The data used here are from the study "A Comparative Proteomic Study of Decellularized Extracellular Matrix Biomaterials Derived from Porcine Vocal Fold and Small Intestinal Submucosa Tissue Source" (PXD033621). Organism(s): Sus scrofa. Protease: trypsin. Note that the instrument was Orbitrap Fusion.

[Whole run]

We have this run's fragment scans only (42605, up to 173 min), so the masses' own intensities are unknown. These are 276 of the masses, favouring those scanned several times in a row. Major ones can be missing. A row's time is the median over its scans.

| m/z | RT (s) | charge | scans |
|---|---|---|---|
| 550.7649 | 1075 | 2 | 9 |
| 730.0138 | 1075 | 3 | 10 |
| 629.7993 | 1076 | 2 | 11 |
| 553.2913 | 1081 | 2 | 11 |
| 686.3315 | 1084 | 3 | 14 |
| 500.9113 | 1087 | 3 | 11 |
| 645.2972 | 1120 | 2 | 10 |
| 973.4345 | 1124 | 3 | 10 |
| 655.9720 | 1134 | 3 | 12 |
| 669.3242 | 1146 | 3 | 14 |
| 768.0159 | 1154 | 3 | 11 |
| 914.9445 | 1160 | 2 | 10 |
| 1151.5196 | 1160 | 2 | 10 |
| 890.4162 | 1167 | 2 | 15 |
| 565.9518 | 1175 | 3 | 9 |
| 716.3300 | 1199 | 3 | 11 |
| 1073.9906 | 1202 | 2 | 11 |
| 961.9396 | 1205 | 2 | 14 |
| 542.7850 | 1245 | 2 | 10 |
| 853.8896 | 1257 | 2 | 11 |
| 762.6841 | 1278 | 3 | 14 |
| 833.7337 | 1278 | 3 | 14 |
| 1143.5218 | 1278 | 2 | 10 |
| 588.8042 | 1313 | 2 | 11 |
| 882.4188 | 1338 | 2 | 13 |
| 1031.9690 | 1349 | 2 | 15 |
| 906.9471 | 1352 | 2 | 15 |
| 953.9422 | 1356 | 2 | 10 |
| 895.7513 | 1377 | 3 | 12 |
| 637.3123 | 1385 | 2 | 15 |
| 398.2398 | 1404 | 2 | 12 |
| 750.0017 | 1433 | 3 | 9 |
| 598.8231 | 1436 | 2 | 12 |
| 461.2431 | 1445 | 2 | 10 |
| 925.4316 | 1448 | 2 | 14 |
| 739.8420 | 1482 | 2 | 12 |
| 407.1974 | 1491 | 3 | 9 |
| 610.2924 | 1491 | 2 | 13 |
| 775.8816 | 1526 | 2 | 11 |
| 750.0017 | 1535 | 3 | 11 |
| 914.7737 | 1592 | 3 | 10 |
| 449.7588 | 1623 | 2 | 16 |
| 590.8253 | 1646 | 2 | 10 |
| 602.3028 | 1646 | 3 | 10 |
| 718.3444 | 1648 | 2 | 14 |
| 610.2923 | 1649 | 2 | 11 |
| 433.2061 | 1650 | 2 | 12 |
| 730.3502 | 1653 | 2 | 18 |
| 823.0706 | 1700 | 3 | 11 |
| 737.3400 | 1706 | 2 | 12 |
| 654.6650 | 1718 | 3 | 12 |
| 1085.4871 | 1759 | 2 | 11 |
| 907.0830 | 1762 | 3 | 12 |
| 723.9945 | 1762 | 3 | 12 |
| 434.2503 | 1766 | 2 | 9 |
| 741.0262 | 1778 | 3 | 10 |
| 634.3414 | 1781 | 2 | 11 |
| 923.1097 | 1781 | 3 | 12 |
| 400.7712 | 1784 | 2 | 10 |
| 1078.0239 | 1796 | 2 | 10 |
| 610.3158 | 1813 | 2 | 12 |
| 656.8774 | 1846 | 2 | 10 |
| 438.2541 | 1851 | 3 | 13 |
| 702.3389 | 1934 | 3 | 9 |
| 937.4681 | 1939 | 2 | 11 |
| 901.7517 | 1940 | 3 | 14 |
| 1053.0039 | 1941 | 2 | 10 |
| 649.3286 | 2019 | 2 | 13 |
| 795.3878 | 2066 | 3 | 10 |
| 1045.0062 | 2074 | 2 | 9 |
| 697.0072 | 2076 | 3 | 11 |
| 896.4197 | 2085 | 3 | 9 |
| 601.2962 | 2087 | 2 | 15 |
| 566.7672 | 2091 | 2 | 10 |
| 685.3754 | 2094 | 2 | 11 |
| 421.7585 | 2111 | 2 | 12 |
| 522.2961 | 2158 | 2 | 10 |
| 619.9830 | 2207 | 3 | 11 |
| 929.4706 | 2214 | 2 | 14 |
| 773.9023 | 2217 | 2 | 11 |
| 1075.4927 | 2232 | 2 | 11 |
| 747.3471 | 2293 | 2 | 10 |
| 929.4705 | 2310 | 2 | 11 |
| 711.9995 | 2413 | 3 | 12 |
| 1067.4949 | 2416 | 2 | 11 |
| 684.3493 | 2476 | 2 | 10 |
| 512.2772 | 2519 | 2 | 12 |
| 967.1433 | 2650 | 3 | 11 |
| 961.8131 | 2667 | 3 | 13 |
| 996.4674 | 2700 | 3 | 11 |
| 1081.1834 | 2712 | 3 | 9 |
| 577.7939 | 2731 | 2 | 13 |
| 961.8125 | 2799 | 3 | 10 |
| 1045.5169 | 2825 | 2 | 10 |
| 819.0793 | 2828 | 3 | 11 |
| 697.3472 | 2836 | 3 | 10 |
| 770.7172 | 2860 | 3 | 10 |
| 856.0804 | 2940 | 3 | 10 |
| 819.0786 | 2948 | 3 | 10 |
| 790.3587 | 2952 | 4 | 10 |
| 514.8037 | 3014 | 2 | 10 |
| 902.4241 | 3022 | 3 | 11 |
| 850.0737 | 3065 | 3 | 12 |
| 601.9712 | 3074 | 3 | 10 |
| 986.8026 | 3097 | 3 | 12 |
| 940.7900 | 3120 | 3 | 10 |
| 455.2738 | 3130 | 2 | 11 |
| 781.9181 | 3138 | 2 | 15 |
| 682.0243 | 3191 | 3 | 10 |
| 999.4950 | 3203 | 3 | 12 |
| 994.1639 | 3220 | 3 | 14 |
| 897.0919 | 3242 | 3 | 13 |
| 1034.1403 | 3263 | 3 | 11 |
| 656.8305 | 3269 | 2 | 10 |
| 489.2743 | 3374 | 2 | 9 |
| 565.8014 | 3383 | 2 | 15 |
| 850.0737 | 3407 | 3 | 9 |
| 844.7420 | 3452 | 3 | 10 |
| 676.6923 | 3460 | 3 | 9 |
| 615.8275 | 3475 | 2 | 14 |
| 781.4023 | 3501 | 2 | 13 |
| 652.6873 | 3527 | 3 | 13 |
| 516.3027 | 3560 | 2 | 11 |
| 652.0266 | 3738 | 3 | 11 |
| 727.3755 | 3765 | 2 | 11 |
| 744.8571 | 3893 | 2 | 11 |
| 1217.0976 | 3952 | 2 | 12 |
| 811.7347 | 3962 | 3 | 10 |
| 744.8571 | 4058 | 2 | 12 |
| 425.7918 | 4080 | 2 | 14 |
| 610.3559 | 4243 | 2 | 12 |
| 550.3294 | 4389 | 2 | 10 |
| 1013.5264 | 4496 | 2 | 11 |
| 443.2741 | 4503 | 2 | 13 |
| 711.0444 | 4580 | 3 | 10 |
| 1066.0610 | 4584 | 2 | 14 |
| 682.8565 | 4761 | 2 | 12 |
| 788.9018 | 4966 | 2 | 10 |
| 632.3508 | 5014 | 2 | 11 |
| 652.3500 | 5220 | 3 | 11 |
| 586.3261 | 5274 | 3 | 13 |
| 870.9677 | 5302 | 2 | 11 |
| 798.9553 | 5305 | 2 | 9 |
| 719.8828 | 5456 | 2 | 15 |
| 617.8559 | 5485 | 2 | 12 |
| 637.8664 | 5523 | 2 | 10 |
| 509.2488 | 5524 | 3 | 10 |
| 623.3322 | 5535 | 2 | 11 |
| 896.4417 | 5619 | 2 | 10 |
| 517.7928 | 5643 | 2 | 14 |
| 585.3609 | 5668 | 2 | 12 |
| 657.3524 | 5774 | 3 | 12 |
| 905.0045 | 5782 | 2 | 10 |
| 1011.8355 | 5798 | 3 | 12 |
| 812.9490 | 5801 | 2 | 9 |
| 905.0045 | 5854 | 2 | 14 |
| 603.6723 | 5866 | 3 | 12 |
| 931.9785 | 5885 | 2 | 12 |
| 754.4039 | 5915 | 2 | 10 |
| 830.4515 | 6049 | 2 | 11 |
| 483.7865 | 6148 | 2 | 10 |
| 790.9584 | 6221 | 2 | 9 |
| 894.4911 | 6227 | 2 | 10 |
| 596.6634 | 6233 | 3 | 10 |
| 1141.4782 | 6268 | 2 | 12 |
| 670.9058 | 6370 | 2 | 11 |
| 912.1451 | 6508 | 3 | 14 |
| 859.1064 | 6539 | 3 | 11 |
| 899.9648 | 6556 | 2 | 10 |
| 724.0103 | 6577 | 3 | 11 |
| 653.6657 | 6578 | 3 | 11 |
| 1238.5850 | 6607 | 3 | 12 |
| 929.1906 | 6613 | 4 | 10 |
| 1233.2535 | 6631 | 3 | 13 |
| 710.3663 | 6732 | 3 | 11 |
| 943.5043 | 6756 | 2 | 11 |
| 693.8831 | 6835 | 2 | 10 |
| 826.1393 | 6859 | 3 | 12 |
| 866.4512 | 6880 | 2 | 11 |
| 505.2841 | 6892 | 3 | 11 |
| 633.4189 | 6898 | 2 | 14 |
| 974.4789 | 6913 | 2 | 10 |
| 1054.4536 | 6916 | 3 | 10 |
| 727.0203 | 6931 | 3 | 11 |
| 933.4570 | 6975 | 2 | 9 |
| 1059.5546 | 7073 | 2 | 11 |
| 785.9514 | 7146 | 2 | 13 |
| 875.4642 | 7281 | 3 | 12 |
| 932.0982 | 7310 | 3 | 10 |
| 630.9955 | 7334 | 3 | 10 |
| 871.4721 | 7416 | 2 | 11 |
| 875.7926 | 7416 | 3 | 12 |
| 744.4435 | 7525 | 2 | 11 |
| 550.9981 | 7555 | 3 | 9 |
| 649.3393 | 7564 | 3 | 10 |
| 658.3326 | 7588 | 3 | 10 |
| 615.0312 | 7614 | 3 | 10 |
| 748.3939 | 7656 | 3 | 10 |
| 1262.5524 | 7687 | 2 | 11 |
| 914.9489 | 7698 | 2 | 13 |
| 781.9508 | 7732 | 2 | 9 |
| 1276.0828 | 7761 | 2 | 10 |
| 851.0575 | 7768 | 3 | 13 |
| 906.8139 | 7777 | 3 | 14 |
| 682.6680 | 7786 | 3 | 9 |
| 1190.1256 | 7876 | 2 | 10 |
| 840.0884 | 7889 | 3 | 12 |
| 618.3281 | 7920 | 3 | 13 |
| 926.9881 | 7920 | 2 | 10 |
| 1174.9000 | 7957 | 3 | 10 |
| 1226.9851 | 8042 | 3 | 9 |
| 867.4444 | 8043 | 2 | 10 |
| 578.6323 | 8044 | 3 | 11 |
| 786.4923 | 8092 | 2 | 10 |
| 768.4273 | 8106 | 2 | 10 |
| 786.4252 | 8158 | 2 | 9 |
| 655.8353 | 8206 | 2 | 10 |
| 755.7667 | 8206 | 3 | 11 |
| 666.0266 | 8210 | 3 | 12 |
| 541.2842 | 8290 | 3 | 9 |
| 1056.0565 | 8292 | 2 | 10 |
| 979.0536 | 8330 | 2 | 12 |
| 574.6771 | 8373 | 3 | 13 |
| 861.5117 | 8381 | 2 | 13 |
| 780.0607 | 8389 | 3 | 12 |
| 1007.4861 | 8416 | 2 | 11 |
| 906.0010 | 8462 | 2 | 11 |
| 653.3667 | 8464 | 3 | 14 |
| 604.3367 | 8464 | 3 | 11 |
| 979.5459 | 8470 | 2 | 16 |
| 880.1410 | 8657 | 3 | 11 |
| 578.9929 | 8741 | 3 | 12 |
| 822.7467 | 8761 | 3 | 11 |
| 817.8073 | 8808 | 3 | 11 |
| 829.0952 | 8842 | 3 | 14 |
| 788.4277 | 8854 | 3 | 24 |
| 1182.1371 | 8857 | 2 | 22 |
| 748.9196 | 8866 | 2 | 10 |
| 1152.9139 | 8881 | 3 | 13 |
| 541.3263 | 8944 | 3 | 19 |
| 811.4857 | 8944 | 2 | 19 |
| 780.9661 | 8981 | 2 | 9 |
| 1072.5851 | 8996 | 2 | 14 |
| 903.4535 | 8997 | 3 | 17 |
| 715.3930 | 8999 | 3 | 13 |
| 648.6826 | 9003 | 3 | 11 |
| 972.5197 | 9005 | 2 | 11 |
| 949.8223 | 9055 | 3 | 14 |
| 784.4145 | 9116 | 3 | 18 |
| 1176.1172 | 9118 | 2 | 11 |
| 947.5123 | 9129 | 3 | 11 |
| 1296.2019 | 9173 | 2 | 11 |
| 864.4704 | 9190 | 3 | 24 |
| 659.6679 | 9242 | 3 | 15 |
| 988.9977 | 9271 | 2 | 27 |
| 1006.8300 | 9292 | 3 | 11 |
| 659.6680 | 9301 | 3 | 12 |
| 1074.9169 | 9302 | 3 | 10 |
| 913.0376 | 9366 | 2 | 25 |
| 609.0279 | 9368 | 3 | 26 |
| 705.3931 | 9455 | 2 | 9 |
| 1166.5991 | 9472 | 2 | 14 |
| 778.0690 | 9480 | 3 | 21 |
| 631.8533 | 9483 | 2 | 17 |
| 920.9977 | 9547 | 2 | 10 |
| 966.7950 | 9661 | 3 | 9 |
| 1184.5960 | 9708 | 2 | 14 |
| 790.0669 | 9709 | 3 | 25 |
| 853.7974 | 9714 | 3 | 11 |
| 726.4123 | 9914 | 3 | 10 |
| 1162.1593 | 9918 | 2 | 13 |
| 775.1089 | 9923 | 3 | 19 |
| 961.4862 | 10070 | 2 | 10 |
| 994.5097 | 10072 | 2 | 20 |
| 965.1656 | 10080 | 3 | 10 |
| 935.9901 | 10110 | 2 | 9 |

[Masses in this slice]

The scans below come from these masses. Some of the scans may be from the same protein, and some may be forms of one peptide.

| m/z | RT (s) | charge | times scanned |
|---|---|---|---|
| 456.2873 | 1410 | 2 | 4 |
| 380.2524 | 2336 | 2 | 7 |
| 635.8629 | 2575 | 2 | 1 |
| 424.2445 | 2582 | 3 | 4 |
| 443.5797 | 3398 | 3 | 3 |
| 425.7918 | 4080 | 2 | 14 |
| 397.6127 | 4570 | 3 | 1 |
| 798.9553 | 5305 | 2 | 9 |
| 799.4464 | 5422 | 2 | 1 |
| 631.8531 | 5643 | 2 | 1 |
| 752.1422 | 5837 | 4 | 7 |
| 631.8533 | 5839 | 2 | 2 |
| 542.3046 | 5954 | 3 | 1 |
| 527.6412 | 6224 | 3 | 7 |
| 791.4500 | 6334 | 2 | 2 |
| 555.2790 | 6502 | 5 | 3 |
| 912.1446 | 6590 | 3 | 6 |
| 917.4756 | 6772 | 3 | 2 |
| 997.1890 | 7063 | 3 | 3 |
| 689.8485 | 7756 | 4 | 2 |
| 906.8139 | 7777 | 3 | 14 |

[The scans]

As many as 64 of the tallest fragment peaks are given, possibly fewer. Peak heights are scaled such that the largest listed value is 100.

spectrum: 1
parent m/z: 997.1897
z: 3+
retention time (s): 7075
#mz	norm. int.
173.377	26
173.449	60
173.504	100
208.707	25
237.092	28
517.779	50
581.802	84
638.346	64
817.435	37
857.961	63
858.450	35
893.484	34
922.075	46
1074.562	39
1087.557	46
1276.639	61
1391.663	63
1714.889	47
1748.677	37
Leading candidate: DRDAVHVLQQLPLLDAMQESSQGVLAR, low
Protein: BPI fold containing family B member 1 (BPIFB1, A0A8D1KXC5), if the peptide is right
Labelled peaks:
517.78: b(9)++
581.80: b(10)++
638.35: b(11)++
857.96: y(16)++
1074.56: y(10)
1276.64: y(12)
1391.66: y(13)
1714.89: y(16)

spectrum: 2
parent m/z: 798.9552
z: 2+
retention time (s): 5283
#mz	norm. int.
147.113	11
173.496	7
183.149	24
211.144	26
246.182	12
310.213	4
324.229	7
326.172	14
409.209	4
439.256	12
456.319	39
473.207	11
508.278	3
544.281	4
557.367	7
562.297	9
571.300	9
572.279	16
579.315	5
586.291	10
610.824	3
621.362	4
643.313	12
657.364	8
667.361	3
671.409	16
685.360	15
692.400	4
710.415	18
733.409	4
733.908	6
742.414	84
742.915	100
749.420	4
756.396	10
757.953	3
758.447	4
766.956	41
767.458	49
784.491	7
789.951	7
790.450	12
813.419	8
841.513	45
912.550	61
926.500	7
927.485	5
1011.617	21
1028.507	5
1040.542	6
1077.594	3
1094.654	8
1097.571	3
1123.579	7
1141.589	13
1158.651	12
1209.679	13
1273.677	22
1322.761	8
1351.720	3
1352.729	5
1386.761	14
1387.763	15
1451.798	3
Leading candidate: IPLDM(ox)VAGLNTPLVK, high
Protein: BPI fold containing family B member 1 (BPIFB1, A0A8D1KXC5)
Labelled peaks:
147.11: y(1)
183.15: a(2)
211.14: b(2)
246.18: y(2)
310.21: internal-PLV
324.23: b(3)
326.17: internal-PLD
439.26: b(4)
456.32: y(4)
473.21: internal-PLDM(ox)
557.37: y(5)
586.29: b(5)
621.36: b(6)-CH4SO
643.31: internal-PLDM(ox)VA
657.36: a(6)
671.41: y(6)
685.36: b(6)
692.40: b(7)-CH4SO
710.42: y(14)-CH4SO++
733.41: y(14)-H2O++
733.91: y(14)-NH3++
742.41: y(14)++
742.92: y(14)++ 13C
749.42: b(8)-CH4SO
756.40: b(7)
766.96: p-CH4SO++
767.46: y(7)-NH3
784.49: y(7)
789.95: p-H2O++
790.45: p-NH3++
813.42: b(8)
841.51: y(8)
912.55: y(9)
926.50: b(9)
1011.62: y(10)
1040.54: b(10)
1077.59: b(11)-CH4SO
1094.65: y(11)-CH4SO
1123.58: b(11)-H2O
1141.59: b(11)
1158.65: y(11)
1209.68: y(12)-CH4SO
1273.68: y(12)
1322.76: y(13)-CH4SO
1351.72: b(13)
1352.73: b(13) 13C
1386.76: y(13)
1387.76: y(13) 13C

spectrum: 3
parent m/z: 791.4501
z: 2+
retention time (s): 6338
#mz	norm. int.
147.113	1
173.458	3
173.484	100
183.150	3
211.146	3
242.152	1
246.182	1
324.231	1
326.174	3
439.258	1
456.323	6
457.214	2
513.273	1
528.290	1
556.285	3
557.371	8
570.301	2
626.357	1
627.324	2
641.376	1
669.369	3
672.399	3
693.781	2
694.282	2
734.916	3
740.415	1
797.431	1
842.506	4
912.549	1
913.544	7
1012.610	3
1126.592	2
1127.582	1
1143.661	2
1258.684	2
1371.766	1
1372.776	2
Relative to scan 2, the neutral mass is about 15.01 Da lighter. Shared peaks include that scan's b(2), b(3), b(4), y(1), y(2), y(4) and y(5). Shifted by that mass, divided by the ion's charge: scan 2's b(11) to 1126.59, y(11) to 1143.66, y(12) to 1258.68, y(13) to 1371.77, y(14)++ to 734.92.
Leading candidate: IPLDMVAGLN(deam)TPLVK, high
Protein: BPI fold containing family B member 1 (BPIFB1, A0A8D1KXC5)
Labelled peaks:
147.11: y(1)
183.15: a(2)
211.15: b(2)
242.15: internal-AGL
246.18: y(2)
324.23: b(3)
326.17: internal-PLD
439.26: b(4)
456.32: y(4)
457.21: internal-PLDM
556.29: internal-PLDMV
557.37: y(5)
570.30: b(5)
627.32: internal-PLDMVA
641.38: a(6)
669.37: b(6)
672.40: y(6)
734.92: y(14)++
740.42: b(7)
797.43: b(8)
842.51: y(8)
913.54: y(9)
1012.61: y(10)
1126.59: b(11)
1143.66: y(11)
1258.68: y(12)
1371.77: y(13)
1372.78: y(13) 13C

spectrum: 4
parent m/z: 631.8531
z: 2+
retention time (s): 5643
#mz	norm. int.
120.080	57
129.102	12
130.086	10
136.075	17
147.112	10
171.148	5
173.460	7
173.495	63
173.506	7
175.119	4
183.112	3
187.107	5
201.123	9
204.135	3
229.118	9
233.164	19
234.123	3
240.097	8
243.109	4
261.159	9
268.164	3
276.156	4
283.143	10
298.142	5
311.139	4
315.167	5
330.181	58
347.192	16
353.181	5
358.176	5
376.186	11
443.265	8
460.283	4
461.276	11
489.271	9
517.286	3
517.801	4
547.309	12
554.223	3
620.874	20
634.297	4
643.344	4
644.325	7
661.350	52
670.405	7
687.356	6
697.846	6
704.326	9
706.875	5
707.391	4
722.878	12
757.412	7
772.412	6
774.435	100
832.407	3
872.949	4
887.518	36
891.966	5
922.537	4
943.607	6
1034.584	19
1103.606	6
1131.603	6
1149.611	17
Leading candidate: LS(fo)FLLNSIAEK, fairly high
Protein: BPI fold containing family B member 1 (BPIFB1, A0A8D1KXC5)
Labelled peaks:
120.08: imm. F
129.10: y(1)-H2O
130.09: y(1)-NH3
147.11: y(1)
201.12: a(2)
229.12: b(2)
233.16: internal-FL-CO
261.16: internal-FL
276.16: y(2)
315.17: internal-LNS
347.19: y(3)
358.18: b(3)-H2O
376.19: b(3)
460.28: y(4)
461.28: a(4)
489.27: b(4)
517.80: y(9)++
547.31: y(5)
643.34: y(6)-H2O
644.33: y(6)-NH3
661.35: y(6)
757.41: y(7)-NH3
774.44: y(7)
887.52: y(8)
1034.58: y(9)
1131.60: y(10)-H2O
1149.61: y(10)

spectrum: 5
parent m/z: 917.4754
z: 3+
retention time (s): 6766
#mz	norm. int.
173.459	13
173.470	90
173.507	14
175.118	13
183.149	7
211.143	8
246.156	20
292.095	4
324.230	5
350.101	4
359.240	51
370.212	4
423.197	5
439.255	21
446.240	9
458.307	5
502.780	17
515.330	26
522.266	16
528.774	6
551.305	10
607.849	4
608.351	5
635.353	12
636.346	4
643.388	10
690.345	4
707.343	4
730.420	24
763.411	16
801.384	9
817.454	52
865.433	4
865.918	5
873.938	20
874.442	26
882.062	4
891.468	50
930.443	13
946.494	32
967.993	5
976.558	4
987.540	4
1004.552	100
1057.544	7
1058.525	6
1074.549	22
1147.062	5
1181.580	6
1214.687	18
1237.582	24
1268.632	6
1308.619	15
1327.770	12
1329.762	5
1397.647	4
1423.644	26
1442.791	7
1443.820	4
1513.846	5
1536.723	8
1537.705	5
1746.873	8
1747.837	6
Leading candidate: DAVHVLQQLPLLDAM(diox)QESSQGVLAR, fairly high
Protein: BPI fold containing family B member 1 (BPIFB1, A0A8D1KXC5)
Labelled peaks:
175.12: y(1)
183.15: internal-LP-CO
211.14: internal-LP
246.16: y(2)
292.10: internal-M(diox)Q
324.23: internal-LPL
350.10: internal-DAM(diox)
359.24: y(3)
423.20: b(4)
439.26: internal-PLLD
446.24: b(8)++
458.31: y(4)
502.78: b(9)++
515.33: y(5)
522.27: b(5)
528.77: y(10)-H2O++
551.31: b(10)++
607.85: b(11)++
608.35: b(11)++ 13C
635.35: b(6)
643.39: y(6)
730.42: y(7)
763.41: b(7)
817.45: y(8)
865.43: y(16)-NH3++
873.94: y(16)++
874.44: b(8)-NH3
891.47: b(8)
946.49: y(9)
976.56: a(9)
1004.55: b(9)
1058.53: y(19)++
1074.55: y(10)
1147.06: b(21)++
1214.69: b(11)
1237.58: y(11)
1308.62: y(12)
1327.77: b(12)
1423.64: y(13)
1442.79: b(13)
1513.85: b(14)
1536.72: y(14)
1746.87: y(16)

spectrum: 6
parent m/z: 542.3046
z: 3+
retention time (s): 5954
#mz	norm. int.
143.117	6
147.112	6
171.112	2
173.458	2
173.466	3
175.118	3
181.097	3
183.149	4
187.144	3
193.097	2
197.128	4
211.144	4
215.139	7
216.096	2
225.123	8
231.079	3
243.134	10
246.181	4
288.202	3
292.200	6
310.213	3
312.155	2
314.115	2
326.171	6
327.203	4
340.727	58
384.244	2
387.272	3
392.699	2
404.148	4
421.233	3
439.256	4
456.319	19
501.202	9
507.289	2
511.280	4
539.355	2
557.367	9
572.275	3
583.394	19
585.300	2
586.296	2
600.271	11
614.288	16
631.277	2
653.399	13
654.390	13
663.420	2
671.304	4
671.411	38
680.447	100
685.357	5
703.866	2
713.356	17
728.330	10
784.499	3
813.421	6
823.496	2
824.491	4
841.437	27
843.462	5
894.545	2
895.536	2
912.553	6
Leading candidate: (fo)-IPLDM(ox)VAGLNTPLVK, low; alternatively (fo)-IP(ox)LDMVAGLNTPLVK, very low
Protein: BPI fold containing family B member 1 (BPIFB1, A0A8D1KXC5), if the peptide is right
Labelled peaks for the first candidate:
147.11: y(1)
211.14: a(2)
246.18: y(2)
310.21: internal-PLV
326.17: internal-PLD
327.20: y(6)-H2O++
456.32: y(4)
539.36: y(5)-H2O
557.37: y(5)
572.28: internal-PLDM(ox)V
614.29: b(5)
653.40: y(6)-H2O
654.39: y(6)-NH3
671.41: y(6)
685.36: a(6)
713.36: b(6)
784.50: y(7)
824.49: y(8)-NH3
894.55: y(9)-H2O
912.55: y(9)

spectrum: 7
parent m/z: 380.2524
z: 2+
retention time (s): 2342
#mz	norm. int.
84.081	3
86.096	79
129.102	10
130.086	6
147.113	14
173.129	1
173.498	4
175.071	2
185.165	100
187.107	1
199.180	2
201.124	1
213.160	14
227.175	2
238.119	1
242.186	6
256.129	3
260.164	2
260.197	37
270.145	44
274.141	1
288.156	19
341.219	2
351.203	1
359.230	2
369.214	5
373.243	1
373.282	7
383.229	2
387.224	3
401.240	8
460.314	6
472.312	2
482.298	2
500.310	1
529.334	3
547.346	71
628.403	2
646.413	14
Leading candidate: LVSSILK, fairly high
Protein: BPI fold containing family B member 1 (BPIFB1, A0A8D1KXC5)
Labelled peaks:
84.08: imm. K-NH3
86.10: imm. L/I
129.10: y(1)-H2O
130.09: y(1)-NH3
147.11: y(1)
173.13: internal-SI-CO
175.07: internal-SS
185.17: a(2)
187.11: internal-VS
199.18: internal-IL-CO
201.12: internal-SI
213.16: b(2)
227.18: internal-IL
242.19: y(2)-H2O
256.13: internal-VSS-H2O
260.20: y(2)
270.15: internal-SSI-H2O
274.14: internal-VSS
288.16: internal-SSI
359.23: a(4)
369.21: b(4)-H2O
373.28: y(3)
387.22: b(4)
401.24: internal-SSIL
460.31: y(4)
472.31: a(5)
482.30: b(5)-H2O
500.31: b(5)
529.33: y(5)-H2O
547.35: y(5)
628.40: y(6)-H2O
646.41: y(6)

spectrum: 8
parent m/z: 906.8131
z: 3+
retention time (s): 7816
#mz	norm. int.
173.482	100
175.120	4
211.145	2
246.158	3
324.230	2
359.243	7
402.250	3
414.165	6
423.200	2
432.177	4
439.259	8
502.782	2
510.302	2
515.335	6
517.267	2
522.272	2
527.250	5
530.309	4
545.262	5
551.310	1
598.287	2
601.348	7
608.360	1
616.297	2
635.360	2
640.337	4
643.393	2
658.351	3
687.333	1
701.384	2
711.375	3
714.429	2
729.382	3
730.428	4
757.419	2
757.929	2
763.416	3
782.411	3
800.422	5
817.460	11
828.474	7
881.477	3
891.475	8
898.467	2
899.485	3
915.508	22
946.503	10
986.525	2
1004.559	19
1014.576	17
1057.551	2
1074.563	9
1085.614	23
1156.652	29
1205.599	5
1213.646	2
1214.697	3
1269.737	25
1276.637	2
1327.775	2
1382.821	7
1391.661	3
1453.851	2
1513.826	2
Relative to scan 5, the neutral mass is about 31.99 Da lighter. Shared peaks include that scan's y(2), y(3), y(5), y(6), y(7), y(8), y(9) and y(10). Moved by the same mass: scan 5's y(11) to 1205.60, y(12) to 1276.64, y(13) to 1391.66.
Leading candidate: DAVHVLQQLPLLDAMQESSQGVLAR, high
Protein: BPI fold containing family B member 1 (BPIFB1, A0A8D1KXC5)
Labelled peaks:
175.12: y(1)
246.16: y(2)
324.23: internal-LPL
359.24: y(3)
423.20: b(4)
439.26: internal-PLLD
502.78: b(9)++
515.34: y(5)
522.27: b(5)
551.31: b(10)++
635.36: b(6)
643.39: y(6)
687.33: y(13)-H2O++
730.43: y(7)
757.42: b(14)++
763.42: b(7)
800.42: y(8)-NH3
817.46: y(8)
891.48: b(8)
946.50: y(9)
1004.56: b(9)
1074.56: y(10)
1205.60: y(11)
1214.70: b(11)
1276.64: y(12)
1327.78: b(12)
1391.66: y(13)
1513.83: b(14)
Another precursor seems to contribute: SDGTAILAAVSNIAQNIR, 2+, precursor 907.49. Ions: y(3) 402.25, b(5) 432.18, y(4) 530.31, b(6) 545.26, y(5) 601.35, y(6) 714.43, b(8) 729.38, y(7) 828.47, b(10) 899.49, y(8) 915.51, b(11) 986.53, y(9) 1014.58, y(10) 1085.61, y(11) 1156.65, b(13) 1213.65, y(12) 1269.74, y(13) 1382.82, y(14) 1453.85

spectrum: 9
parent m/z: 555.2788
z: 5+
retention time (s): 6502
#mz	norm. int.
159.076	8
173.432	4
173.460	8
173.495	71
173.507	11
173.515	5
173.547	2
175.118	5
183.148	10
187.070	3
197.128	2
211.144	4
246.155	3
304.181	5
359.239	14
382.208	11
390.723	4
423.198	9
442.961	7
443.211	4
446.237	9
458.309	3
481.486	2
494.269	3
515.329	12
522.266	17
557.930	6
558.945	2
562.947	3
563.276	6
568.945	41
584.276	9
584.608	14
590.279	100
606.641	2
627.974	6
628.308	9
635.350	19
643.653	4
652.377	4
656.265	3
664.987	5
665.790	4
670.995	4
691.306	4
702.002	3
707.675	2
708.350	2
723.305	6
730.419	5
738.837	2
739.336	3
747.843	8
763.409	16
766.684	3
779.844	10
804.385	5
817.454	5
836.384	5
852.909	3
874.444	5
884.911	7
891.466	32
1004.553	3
Relative to scan 8, this peptide measures about 53.94 Da heavier. The peaks in common include that scan's b(8), b(9), y(1), y(2), y(3), y(5), y(7) and y(8).
Leading candidate: DAVHVLQQLPLLDAM(ox)QESSQGVLAR plus a calcium ion in place of two protons (+37.947 Da), site not determined, fairly high
Protein: BPI fold containing family B member 1 (BPIFB1, A0A8D1KXC5)
Labelled peaks:
159.08: a(2)
175.12: y(1)
187.07: b(2)
246.16: y(2)
359.24: y(3)
382.21: b(7)++
423.20: b(4)
446.24: b(8)++
458.31: y(4)
494.27: b(9)-NH3++
515.33: y(5)
522.27: b(5)
635.35: b(6)
665.79: y(12)++
691.31: y(13)-CH4SO++
723.31: y(13)++
730.42: y(7)
747.84: y(14)-CH4SO++
763.41: b(7)
779.84: y(14)++
804.39: y(15)-CH4SO++
817.45: y(8)
836.38: y(15)++
852.91: y(16)-CH4SO++
874.44: b(8)-NH3
884.91: y(16)++
891.47: b(8)
1004.55: b(9)

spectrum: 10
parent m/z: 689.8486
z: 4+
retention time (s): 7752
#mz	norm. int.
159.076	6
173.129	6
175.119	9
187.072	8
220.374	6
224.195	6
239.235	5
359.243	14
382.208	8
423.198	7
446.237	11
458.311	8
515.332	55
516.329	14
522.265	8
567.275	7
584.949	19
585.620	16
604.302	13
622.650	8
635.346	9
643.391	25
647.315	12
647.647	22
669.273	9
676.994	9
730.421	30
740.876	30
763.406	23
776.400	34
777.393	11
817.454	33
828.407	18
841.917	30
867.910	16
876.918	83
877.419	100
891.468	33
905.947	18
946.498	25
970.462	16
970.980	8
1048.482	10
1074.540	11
Relative to scan 9, the neutral mass is about 15.99 Da lighter. Recurring here: that scan's b(8), b(8)++, y(1), y(3), y(4), y(5), y(7) and y(8). Shifted by that mass, divided by the ion's charge: that scan's y(16)++ to 876.92.
Leading candidate: DAVHVLQQLPLLDAMQESSQGVLAR + a calcium ion in place of two protons (+37.947 Da) (site open), fairly high
Protein: BPI fold containing family B member 1 (BPIFB1, A0A8D1KXC5)
Labelled peaks:
159.08: a(2)
175.12: y(1)
187.07: b(2)
359.24: y(3)
382.21: b(7)++
423.20: b(4)
446.24: b(8)++
458.31: y(4)
515.33: y(5)
522.27: b(5)
635.35: b(6)
643.39: y(6)
730.42: y(7)
740.88: b(13)++
763.41: b(7)
776.40: b(14)++
817.45: y(8)
841.92: b(15)++
867.91: y(16)-H2O++
876.92: y(16)++
877.42: y(16)++ 13C
891.47: b(8)
905.95: b(16)++
946.50: y(9)
970.46: b(17)++
1048.48: b(19)-H2O++
1074.54: y(10)

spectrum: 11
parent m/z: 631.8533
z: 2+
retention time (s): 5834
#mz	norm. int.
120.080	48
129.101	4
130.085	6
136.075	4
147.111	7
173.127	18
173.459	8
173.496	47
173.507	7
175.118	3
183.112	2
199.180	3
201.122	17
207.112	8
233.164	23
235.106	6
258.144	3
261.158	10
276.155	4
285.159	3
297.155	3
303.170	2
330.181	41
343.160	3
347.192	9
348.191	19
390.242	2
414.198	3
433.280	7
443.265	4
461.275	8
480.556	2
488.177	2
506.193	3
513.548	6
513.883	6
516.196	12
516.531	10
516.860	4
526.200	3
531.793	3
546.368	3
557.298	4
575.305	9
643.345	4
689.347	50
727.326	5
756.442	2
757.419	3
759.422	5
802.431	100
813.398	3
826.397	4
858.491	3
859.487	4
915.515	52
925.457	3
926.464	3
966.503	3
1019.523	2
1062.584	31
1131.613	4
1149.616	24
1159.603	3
Same precursor as scan 4, but 3 min later. A modification may sit on another residue here, which would move the fragments between the two sites. Recurring here: that scan's y(1), y(2), y(3) and y(10).
Leading candidate: LSFLLNS(fo)IAEK, fairly high
Protein: BPI fold containing family B member 1 (BPIFB1, A0A8D1KXC5)
Labelled peaks:
120.08: imm. F
129.10: y(1)-H2O
130.09: y(1)-NH3
147.11: y(1)
173.13: a(2)
183.11: b(2)-H2O
201.12: b(2)
207.11: internal-SF-CO
233.16: internal-FL-CO
235.11: internal-SF
258.14: y(2)-H2O
261.16: internal-FL
276.16: y(2)
330.18: b(3)-H2O
343.16: internal-LNS(fo)
347.19: y(3)
348.19: b(3)
414.20: internal-NS(fo)IA
433.28: a(4)
443.27: b(4)-H2O
461.28: b(4)
531.79: y(9)++
557.30: y(5)-H2O
575.31: y(5)
689.35: y(6)
802.43: y(7)
915.52: y(8)
1062.58: y(9)
1131.61: y(10)-H2O
1149.62: y(10)

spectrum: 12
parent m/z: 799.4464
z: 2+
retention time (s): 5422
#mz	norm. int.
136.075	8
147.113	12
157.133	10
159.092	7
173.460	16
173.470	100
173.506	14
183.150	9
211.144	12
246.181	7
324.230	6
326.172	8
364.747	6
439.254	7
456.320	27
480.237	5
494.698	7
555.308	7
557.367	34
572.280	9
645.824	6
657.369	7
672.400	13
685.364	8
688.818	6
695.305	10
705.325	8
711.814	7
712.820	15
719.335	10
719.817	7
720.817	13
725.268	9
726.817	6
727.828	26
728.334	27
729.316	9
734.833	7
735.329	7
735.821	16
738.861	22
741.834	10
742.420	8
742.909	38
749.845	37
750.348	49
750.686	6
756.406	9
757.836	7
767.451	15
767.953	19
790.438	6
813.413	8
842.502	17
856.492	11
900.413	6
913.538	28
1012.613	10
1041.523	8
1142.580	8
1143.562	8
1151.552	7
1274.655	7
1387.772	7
Compared with scan 2, this peptide measures about 0.98 Da heavier. Recurring here: that scan's b(4), b(6), b(7), b(8), y(1), y(2), y(4) and y(5). Moved by the same mass: that scan's b(10) to 1041.52, b(11) to 1142.58, y(6) to 672.40, y(8) to 842.50, y(9) to 913.54.
Leading candidate: IPLDM(ox)VAGLN(deam)TPLVK, high
Protein: BPI fold containing family B member 1 (BPIFB1, A0A8D1KXC5)
Labelled peaks:
147.11: y(1)
183.15: a(2)
211.14: b(2)
246.18: y(2)
324.23: b(3)
326.17: internal-PLD
439.25: b(4)
456.32: y(4)
557.37: y(5)
572.28: internal-PLDM(ox)V
657.37: a(6)
672.40: y(6)
685.36: b(6)
742.91: y(14)++
756.41: b(7)
767.45: y(7)-H2O
790.44: p-H2O++
813.41: b(8)
842.50: y(8)
913.54: y(9)
1012.61: y(10)
1041.52: b(10)
1142.58: b(11)
1274.66: y(12)
1387.77: y(13)

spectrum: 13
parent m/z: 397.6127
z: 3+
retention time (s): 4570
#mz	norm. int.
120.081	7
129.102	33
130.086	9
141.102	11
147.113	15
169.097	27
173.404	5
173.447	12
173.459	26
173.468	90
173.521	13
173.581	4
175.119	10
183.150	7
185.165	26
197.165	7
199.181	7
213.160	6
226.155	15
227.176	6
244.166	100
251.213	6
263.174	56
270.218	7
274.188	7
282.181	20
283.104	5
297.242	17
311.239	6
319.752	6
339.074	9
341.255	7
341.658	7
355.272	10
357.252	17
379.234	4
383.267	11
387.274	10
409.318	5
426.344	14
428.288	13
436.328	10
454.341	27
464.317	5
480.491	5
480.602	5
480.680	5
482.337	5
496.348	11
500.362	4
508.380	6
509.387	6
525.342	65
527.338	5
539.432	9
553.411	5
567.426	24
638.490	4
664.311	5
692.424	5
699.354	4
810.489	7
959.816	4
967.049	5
Leading candidate: VIKLLVPALPK, high
Protein: BPI fold containing family B member 1 (BPIFB1, A0A8D1KXC5)
Labelled peaks:
129.10: y(1)-H2O
130.09: y(1)-NH3
141.10: internal-PA-CO
147.11: y(1)
169.10: internal-PA
185.17: a(2)
199.18: internal-LL-CO
213.16: b(2)
226.16: y(2)-H2O
227.18: internal-LL
244.17: y(2)
263.17: y(5)++
282.18: internal-PAL
341.26: b(3)
355.27: internal-IKL
357.25: y(3)
379.23: internal-PALP
426.34: a(4)
428.29: y(4)
436.33: b(4)-H2O
454.34: b(4)
525.34: y(5)
539.43: a(5)
567.43: b(5)

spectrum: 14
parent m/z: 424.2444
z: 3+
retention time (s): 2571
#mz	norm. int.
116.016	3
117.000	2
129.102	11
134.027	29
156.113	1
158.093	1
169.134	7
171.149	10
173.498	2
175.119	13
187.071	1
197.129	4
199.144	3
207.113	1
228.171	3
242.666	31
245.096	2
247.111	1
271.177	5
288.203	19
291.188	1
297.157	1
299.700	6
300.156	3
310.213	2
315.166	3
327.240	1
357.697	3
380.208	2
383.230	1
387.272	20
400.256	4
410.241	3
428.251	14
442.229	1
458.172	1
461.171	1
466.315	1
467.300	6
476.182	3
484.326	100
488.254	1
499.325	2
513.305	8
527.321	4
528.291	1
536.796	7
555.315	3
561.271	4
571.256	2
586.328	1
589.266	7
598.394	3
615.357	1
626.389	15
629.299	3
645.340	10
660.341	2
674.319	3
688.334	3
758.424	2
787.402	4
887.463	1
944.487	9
Leading candidate: VVKGELC(cm)PVLR, high
Protein: BPI fold containing family B member 1 (BPIFB1, A0A8D1KXC5)
Labelled peaks:
158.09: y(1)-NH3
169.13: internal-PV-CO
171.15: a(2)
175.12: y(1)
187.07: internal-GE
197.13: internal-PV
199.14: b(2)
228.17: internal-VK
242.67: y(4)++
271.18: y(2)-NH3
288.20: y(2)
297.16: internal-KGE-H2O
300.16: internal-GEL
310.21: b(3)-NH3
315.17: internal-KGE
327.24: b(3)
387.27: y(3)
428.25: internal-KGEL
461.17: internal-GELC(cm)
466.32: y(4)-H2O
467.30: y(4)-NH3
484.33: y(4)
513.31: b(5)
536.80: y(9)++
586.33: y(10)++
598.39: a(6)
626.39: b(6)
645.34: y(5)
758.42: y(6)
787.40: b(7)
887.46: y(7)
944.49: y(8)

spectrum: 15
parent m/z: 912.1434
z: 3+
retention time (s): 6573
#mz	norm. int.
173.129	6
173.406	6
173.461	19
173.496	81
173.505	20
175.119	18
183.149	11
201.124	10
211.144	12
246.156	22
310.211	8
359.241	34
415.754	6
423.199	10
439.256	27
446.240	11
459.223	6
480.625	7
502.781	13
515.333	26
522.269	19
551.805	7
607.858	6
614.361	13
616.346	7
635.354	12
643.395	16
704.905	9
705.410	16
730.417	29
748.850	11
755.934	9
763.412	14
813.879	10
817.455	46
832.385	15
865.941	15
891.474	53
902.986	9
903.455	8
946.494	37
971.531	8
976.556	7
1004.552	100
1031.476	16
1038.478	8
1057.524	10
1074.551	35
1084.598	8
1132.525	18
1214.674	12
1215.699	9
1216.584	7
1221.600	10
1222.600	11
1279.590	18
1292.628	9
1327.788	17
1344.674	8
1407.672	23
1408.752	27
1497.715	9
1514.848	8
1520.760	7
Against scan 8, the neutral mass is about 15.99 Da heavier. Shared peaks include that scan's y(2), y(3), y(5), y(6), y(7), y(8), y(9) and y(10). Shifted by that mass: that scan's y(11) to 1221.60, y(12) to 1292.63, y(13) to 1407.67.
Leading candidate: DAVHVLQQLPLLDAM(ox)QESSQGVLAR, high
Protein: BPI fold containing family B member 1 (BPIFB1, A0A8D1KXC5)
Labelled peaks:
175.12: y(1)
183.15: internal-LP-CO
211.14: internal-LP
246.16: y(2)
359.24: y(3)
423.20: b(4)
439.26: internal-PLLD
446.24: b(8)++
502.78: b(9)++
515.33: y(5)
522.27: b(5)
607.86: b(11)++
635.35: b(6)
643.40: y(6)
730.42: y(7)
763.41: b(7)
817.46: y(8)
865.94: y(16)++
891.47: b(8)
946.49: y(9)
976.56: a(9)
1004.55: b(9)
1057.52: y(10)-NH3
1074.55: y(10)
1084.60: b(10)-NH3
1214.67: b(11)
1221.60: y(11)
1222.60: y(11) 13C
1292.63: y(12)
1327.79: b(12)
1407.67: y(13)
1520.76: y(14)

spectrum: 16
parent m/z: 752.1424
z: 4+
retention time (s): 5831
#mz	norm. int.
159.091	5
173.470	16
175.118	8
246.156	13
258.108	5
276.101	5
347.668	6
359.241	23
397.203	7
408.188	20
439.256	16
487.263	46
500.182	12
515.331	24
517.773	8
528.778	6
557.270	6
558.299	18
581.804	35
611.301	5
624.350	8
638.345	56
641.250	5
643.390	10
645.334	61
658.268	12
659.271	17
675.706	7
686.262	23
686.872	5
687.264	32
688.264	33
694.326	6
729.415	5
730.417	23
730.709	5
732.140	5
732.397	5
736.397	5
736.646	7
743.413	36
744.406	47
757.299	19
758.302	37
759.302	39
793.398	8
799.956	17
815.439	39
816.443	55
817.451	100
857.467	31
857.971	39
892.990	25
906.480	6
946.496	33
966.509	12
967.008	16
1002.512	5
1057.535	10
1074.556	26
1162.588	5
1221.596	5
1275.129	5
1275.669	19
Compared with scan 15, the neutral mass is about 271.13 Da heavier. The peaks in common include scan 15's y(3), y(5), y(6), y(7), y(8), y(9), y(10) and y(11). Shifted by that mass, divided by the ion's charge: that scan's b(4) to 694.33 (b(6) here), b(5) to 793.40 (b(7) here), b(6) to 906.48 (b(8) here), b(8) to 1162.59 (b(10) here), b(8)++ to 581.80 (b(10)++ here).
Leading candidate: DRDAVHVLQQLPLLDAM(ox)QESSQGVLAR, high
Protein: BPI fold containing family B member 1 (BPIFB1, A0A8D1KXC5)
Labelled peaks:
175.12: y(1)
246.16: y(2)
258.11: internal-QE
276.10: internal-M(ox)Q
347.67: b(6)++
359.24: y(3)
397.20: b(7)++
439.26: internal-PLLD
515.33: y(5)
517.77: b(9)++
528.78: y(10)-H2O++
557.27: b(5)
581.80: b(10)++
611.30: y(11)++
638.35: b(11)++
643.39: y(6)
686.87: b(12)++
694.33: b(6)
730.42: y(7)
743.41: b(13)++
793.40: b(7)
799.96: b(14)++
817.45: y(8)
857.47: b(15)++
857.97: b(15)++ 13C
892.99: b(16)++
906.48: b(8)
946.50: y(9)
966.51: b(17)++
967.01: b(17)++ 13C
1057.54: y(10)-NH3
1074.56: y(10)
1162.59: b(10)
1221.60: y(11)

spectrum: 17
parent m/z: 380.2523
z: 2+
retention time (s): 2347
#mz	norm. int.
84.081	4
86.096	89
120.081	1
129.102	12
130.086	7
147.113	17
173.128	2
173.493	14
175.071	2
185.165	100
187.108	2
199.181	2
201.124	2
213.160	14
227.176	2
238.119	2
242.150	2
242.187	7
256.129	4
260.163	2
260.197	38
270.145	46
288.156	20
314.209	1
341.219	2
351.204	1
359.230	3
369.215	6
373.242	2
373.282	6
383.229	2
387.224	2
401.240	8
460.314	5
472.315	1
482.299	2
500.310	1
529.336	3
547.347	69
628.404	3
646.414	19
Same precursor as scan 7 and at about the same time. Recurring here: that scan's b(4), b(5), y(1), y(2), y(3), y(4), y(5) and y(6).
Leading candidate: LVSSILK, high
Protein: BPI fold containing family B member 1 (BPIFB1, A0A8D1KXC5)
Labelled peaks:
84.08: imm. K-NH3
86.10: imm. L/I
129.10: y(1)-H2O
130.09: y(1)-NH3
147.11: y(1)
173.13: internal-SI-CO
175.07: internal-SS
185.17: a(2)
187.11: internal-VS
199.18: internal-IL-CO
201.12: internal-SI
213.16: b(2)
227.18: internal-IL
242.19: y(2)-H2O
260.20: y(2)
270.15: internal-SSI-H2O
288.16: internal-SSI
314.21: internal-SIL
359.23: a(4)
369.22: b(4)-H2O
373.28: y(3)
387.22: b(4)
401.24: internal-SSIL
460.31: y(4)
472.32: a(5)
482.30: b(5)-H2O
500.31: b(5)
529.34: y(5)-H2O
547.35: y(5)
628.40: y(6)-H2O
646.41: y(6)

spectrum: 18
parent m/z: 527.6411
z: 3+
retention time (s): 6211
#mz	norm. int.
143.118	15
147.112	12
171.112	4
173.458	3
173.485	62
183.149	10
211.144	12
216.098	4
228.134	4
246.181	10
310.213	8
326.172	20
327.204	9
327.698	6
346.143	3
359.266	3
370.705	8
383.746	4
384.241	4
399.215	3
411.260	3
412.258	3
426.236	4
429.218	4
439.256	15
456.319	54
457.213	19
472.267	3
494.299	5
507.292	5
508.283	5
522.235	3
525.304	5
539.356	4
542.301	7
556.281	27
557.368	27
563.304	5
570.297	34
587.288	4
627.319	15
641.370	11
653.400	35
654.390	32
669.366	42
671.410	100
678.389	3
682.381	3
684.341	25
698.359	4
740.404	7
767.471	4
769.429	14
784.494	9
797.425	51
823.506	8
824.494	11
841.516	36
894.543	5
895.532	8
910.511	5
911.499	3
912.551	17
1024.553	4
Relative to scan 3, this peptide measures about 0.98 Da lighter. Recurring here: scan 3's b(5), b(6), b(7), b(8), y(1), y(2), y(4) and y(5). Shifted by that mass: scan 3's y(6) to 671.41, y(8) to 841.52, y(9) to 912.55.
Leading candidate: IPLDMVAGLNTPLVK, high
Protein: BPI fold containing family B member 1 (BPIFB1, A0A8D1KXC5)
Labelled peaks:
143.12: internal-VA-CO
147.11: y(1)
171.11: internal-VA
183.15: a(2)
211.14: b(2)
216.10: internal-NT
228.13: internal-LN
246.18: y(2)
310.21: internal-PLV
326.17: internal-PLD
327.20: y(6)-H2O++
327.70: y(6)-NH3++
346.14: internal-DMV
359.27: y(3)
383.75: y(7)-H2O++
384.24: y(7)-NH3++
411.26: a(4)
412.26: y(8)-H2O++
426.24: internal-LNTP
439.26: b(4)
456.32: y(4)
457.21: internal-PLDM
539.36: y(5)-H2O
542.30: a(5)
556.28: internal-PLDMV
557.37: y(5)
570.30: b(5)
627.32: internal-PLDMVA
641.37: a(6)
653.40: y(6)-H2O
654.39: y(6)-NH3
669.37: b(6)
671.41: y(6)
740.40: b(7)
767.47: y(7)-NH3
769.43: a(8)
784.49: y(7)
797.43: b(8)
823.51: y(8)-H2O
824.49: y(8)-NH3
841.52: y(8)
894.54: y(9)-H2O
895.53: y(9)-NH3
910.51: b(9)
912.55: y(9)
1024.55: b(10)

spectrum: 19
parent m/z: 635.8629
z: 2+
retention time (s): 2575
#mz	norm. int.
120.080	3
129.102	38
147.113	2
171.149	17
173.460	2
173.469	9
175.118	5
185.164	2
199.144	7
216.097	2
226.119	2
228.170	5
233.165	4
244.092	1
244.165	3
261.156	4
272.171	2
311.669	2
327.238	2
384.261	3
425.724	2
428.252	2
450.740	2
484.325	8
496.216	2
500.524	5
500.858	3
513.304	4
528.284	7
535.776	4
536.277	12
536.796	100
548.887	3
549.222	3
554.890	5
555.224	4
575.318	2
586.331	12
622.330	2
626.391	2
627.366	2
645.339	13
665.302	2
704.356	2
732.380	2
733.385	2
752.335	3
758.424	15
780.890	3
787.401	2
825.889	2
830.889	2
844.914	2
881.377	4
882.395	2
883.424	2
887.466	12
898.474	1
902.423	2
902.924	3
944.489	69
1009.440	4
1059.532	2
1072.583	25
The same neutral mass as scan 14, at another charge and at about the same time. The peaks in common include that scan's y(1), y(4), y(5), y(6), y(7), y(8), y(9)++ and y(10)++.
Leading candidate: VVKGELC(cm)PVLR, high
Protein: BPI fold containing family B member 1 (BPIFB1, A0A8D1KXC5)
Labelled peaks:
171.15: a(2)
175.12: y(1)
199.14: b(2)
228.17: internal-VK
327.24: b(3)
384.26: b(4)
428.25: internal-KGEL
484.33: y(4)
513.30: b(5)
528.28: y(9)-NH3++
536.80: y(9)++
586.33: y(10)++
626.39: b(6)
645.34: y(5)
758.42: y(6)
787.40: b(7)
887.47: y(7)
944.49: y(8)
1072.58: y(9)

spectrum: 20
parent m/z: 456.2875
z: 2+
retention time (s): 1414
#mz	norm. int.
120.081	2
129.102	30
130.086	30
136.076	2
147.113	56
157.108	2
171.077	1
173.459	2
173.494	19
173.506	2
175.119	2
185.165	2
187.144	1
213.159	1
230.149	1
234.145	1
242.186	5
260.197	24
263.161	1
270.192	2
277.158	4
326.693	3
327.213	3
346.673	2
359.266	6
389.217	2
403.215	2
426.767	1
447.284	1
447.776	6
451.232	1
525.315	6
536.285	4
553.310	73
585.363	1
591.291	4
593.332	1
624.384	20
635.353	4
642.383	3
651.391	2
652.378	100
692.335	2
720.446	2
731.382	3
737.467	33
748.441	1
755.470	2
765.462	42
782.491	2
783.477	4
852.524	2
Leading candidate: RLGPEVIK, high
Protein: BPI fold containing family B member 1 (BPIFB1, A0A8D1KXC5)
Labelled peaks:
129.10: y(1)-H2O
130.09: y(1)-NH3
147.11: y(1)
185.17: internal-VI-CO
213.16: internal-VI
242.19: y(2)-H2O
260.20: y(2)
270.19: b(2)
277.16: b(5)++
326.69: b(6)++
327.21: b(3)
359.27: y(3)
447.28: p-H2O++
447.78: p-NH3++
525.32: a(5)
536.29: b(5)-NH3
553.31: b(5)
585.36: y(5)
624.38: a(6)
635.35: b(6)-NH3
642.38: y(6)
652.38: b(6)
737.47: a(7)
748.44: b(7)-NH3
755.47: y(7)
765.46: b(7)

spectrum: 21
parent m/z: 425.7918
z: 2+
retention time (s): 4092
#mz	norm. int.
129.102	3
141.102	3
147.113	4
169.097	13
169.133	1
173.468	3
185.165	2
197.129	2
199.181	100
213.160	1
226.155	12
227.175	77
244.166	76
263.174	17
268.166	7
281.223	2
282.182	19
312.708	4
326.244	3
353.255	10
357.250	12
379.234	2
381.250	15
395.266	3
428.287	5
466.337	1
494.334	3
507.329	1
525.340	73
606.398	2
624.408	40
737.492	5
Against scan 13, this peptide measures about 340.25 Da lighter. Recurring here: that scan's y(1), y(2), y(3), y(4), y(5) and y(5)++. Moved by the same mass: that scan's b(5) to 227.18 (b(2) here).
Leading candidate: LLVPALPK, high
Protein: BPI fold containing family B member 1 (BPIFB1, A0A8D1KXC5)
Labelled peaks:
129.10: y(1)-H2O
141.10: internal-PA-CO
147.11: y(1)
169.10: internal-PA
169.13: internal-VP-CO
185.17: internal-LV-CO
197.13: internal-VP
199.18: a(2)
213.16: internal-LV
226.16: y(2)-H2O
227.18: b(2)
244.17: y(2)
263.17: y(5)++
268.17: internal-VPA
282.18: internal-PAL
312.71: y(6)++
326.24: b(3)
357.25: y(3)
379.23: internal-PALP
381.25: internal-LVPA
428.29: y(4)
466.34: a(5)
494.33: b(5)
525.34: y(5)
624.41: y(6)
737.49: y(7)

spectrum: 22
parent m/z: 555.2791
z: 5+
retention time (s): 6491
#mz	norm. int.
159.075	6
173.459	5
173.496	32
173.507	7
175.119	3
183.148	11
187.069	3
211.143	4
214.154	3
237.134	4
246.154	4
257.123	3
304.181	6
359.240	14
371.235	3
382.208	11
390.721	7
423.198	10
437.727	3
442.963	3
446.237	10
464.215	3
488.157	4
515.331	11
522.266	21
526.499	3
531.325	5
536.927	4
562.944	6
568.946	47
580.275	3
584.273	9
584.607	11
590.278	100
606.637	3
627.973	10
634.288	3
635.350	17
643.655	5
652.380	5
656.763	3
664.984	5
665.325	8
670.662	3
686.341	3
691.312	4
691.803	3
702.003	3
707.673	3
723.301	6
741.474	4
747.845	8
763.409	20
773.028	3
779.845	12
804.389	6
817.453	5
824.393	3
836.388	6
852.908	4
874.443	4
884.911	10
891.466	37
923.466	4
The same precursor as scan 9 and at about the same time. Shared peaks include that scan's y(2), y(3), y(5), y(8), y(13)++, y(14)++, y(15)++ and y(16)++.
Leading candidate: DAVHVLQQLPLLDAM(ox)QESSQGVLAR, carrying a calcium ion in place of two protons (+37.947 Da) at an undetermined site, fairly high
Protein: BPI fold containing family B member 1 (BPIFB1, A0A8D1KXC5)
Labelled peaks:
159.08: a(2)
175.12: y(1)
187.07: b(2)
246.15: y(2)
359.24: y(3)
382.21: b(7)++
423.20: b(4)
437.73: b(8)-NH3++
446.24: b(8)++
515.33: y(5)
522.27: b(5)
635.35: b(6)
723.30: y(13)++
747.85: y(14)-CH4SO++
763.41: b(7)
779.85: y(14)++
804.39: y(15)-CH4SO++
817.45: y(8)
836.39: y(15)++
852.91: y(16)-CH4SO++
874.44: b(8)-NH3
884.91: y(16)++
891.47: b(8)

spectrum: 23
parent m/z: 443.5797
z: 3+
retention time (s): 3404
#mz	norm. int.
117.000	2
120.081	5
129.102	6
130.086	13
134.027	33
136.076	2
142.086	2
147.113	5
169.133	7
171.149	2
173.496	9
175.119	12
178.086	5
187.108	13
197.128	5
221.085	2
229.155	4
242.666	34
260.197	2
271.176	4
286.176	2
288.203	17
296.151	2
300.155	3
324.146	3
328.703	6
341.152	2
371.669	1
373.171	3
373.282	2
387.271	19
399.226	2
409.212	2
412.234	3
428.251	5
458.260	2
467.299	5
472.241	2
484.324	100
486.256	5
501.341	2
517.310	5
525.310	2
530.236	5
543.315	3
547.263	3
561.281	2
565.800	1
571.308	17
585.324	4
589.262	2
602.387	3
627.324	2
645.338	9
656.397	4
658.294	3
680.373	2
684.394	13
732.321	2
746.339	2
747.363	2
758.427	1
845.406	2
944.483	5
Against scan 14, this peptide measures about 58.01 Da heavier. The peaks in common include scan 14's y(1), y(2), y(3), y(4), y(4)++, y(5), y(6) and y(8). Moved by the same mass, divided by the ion's charge: that scan's b(5) to 571.31, b(6) to 684.39, b(7) to 845.41, y(9)++ to 565.80.
Leading candidate: VVK(cm)GELC(cm)PVLR, medium
Protein: BPI fold containing family B member 1 (BPIFB1, A0A8D1KXC5), if the peptide is right
Labelled peaks:
169.13: internal-PV-CO
171.15: a(2)
175.12: y(1)
197.13: internal-PV
242.67: y(4)++
271.18: y(2)-NH3
286.18: internal-VK(cm)
288.20: y(2)
300.16: internal-GEL
373.17: internal-K(cm)GE
387.27: y(3)
467.30: y(4)-NH3
472.24: internal-VK(cm)GE
484.32: y(4)
486.26: internal-K(cm)GEL
543.32: a(5)
565.80: y(9)++
571.31: b(5)
645.34: y(5)
656.40: a(6)
684.39: b(6)
758.43: y(6)
845.41: b(7)
944.48: y(8)

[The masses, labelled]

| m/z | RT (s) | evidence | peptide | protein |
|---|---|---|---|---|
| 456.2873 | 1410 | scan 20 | RLGPEVIK | BPIFB1 |
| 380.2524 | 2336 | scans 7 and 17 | LVSSILK | BPIFB1 |
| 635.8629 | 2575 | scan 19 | VVKGELC(cm)PVLR | BPIFB1 |
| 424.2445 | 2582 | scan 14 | VVKGELC(cm)PVLR | BPIFB1 |
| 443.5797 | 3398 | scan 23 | VVK(cm)GELC(cm)PVLR (uncertain) | BPIFB1, if the peptide is right |
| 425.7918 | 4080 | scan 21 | LLVPALPK | BPIFB1 |
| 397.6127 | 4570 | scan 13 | VIKLLVPALPK | BPIFB1 |
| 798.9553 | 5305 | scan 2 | IPLDM(ox)VAGLNTPLVK | BPIFB1 |
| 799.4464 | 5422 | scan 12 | IPLDM(ox)VAGLN(deam)TPLVK | BPIFB1 |
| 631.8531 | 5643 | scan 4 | LS(fo)FLLNSIAEK | BPIFB1 |
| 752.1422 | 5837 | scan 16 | DRDAVHVLQQLPLLDAM(ox)QESSQGVLAR | BPIFB1 |
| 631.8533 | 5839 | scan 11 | LSFLLNS(fo)IAEK | BPIFB1 |
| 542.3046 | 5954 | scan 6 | (fo)-IPLDM(ox)VAGLNTPLVK (only a guess) | BPIFB1, if the peptide is right |
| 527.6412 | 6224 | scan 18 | IPLDMVAGLNTPLVK | BPIFB1 |
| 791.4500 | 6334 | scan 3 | IPLDMVAGLN(deam)TPLVK | BPIFB1 |
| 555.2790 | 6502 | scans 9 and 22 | DAVHVLQQLPLLDAM(ox)QESSQGVLAR plus a calcium ion in place of two protons (+37.947 Da), site not determined | BPIFB1 |
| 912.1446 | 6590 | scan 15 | DAVHVLQQLPLLDAM(ox)QESSQGVLAR | BPIFB1 |
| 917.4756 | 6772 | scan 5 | DAVHVLQQLPLLDAM(diox)QESSQGVLAR | BPIFB1 |
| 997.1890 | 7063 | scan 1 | DRDAVHVLQQLPLLDAMQESSQGVLAR (uncertain) | BPIFB1, if the peptide is right |
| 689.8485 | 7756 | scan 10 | DAVHVLQQLPLLDAMQESSQGVLAR with a calcium ion in place of two protons (+37.947 Da) (unlocalised) | BPIFB1 |
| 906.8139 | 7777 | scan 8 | DAVHVLQQLPLLDAMQESSQGVLAR | BPIFB1 |

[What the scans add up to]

- Scans 2, 3, 4, 5, 7, 8, 9, 10, 11, 12, 13, 14, 15, 16, 17, 18, 19, 20, 21 and 22: 9 peptides of BPI fold containing family B member 1 (BPIFB1, A0A8D1KXC5). These scans cover residues 30-37, 46-79, 109-123 and 170-202 of its 472 residues. Scans 1, 6 and 23 may belong here too.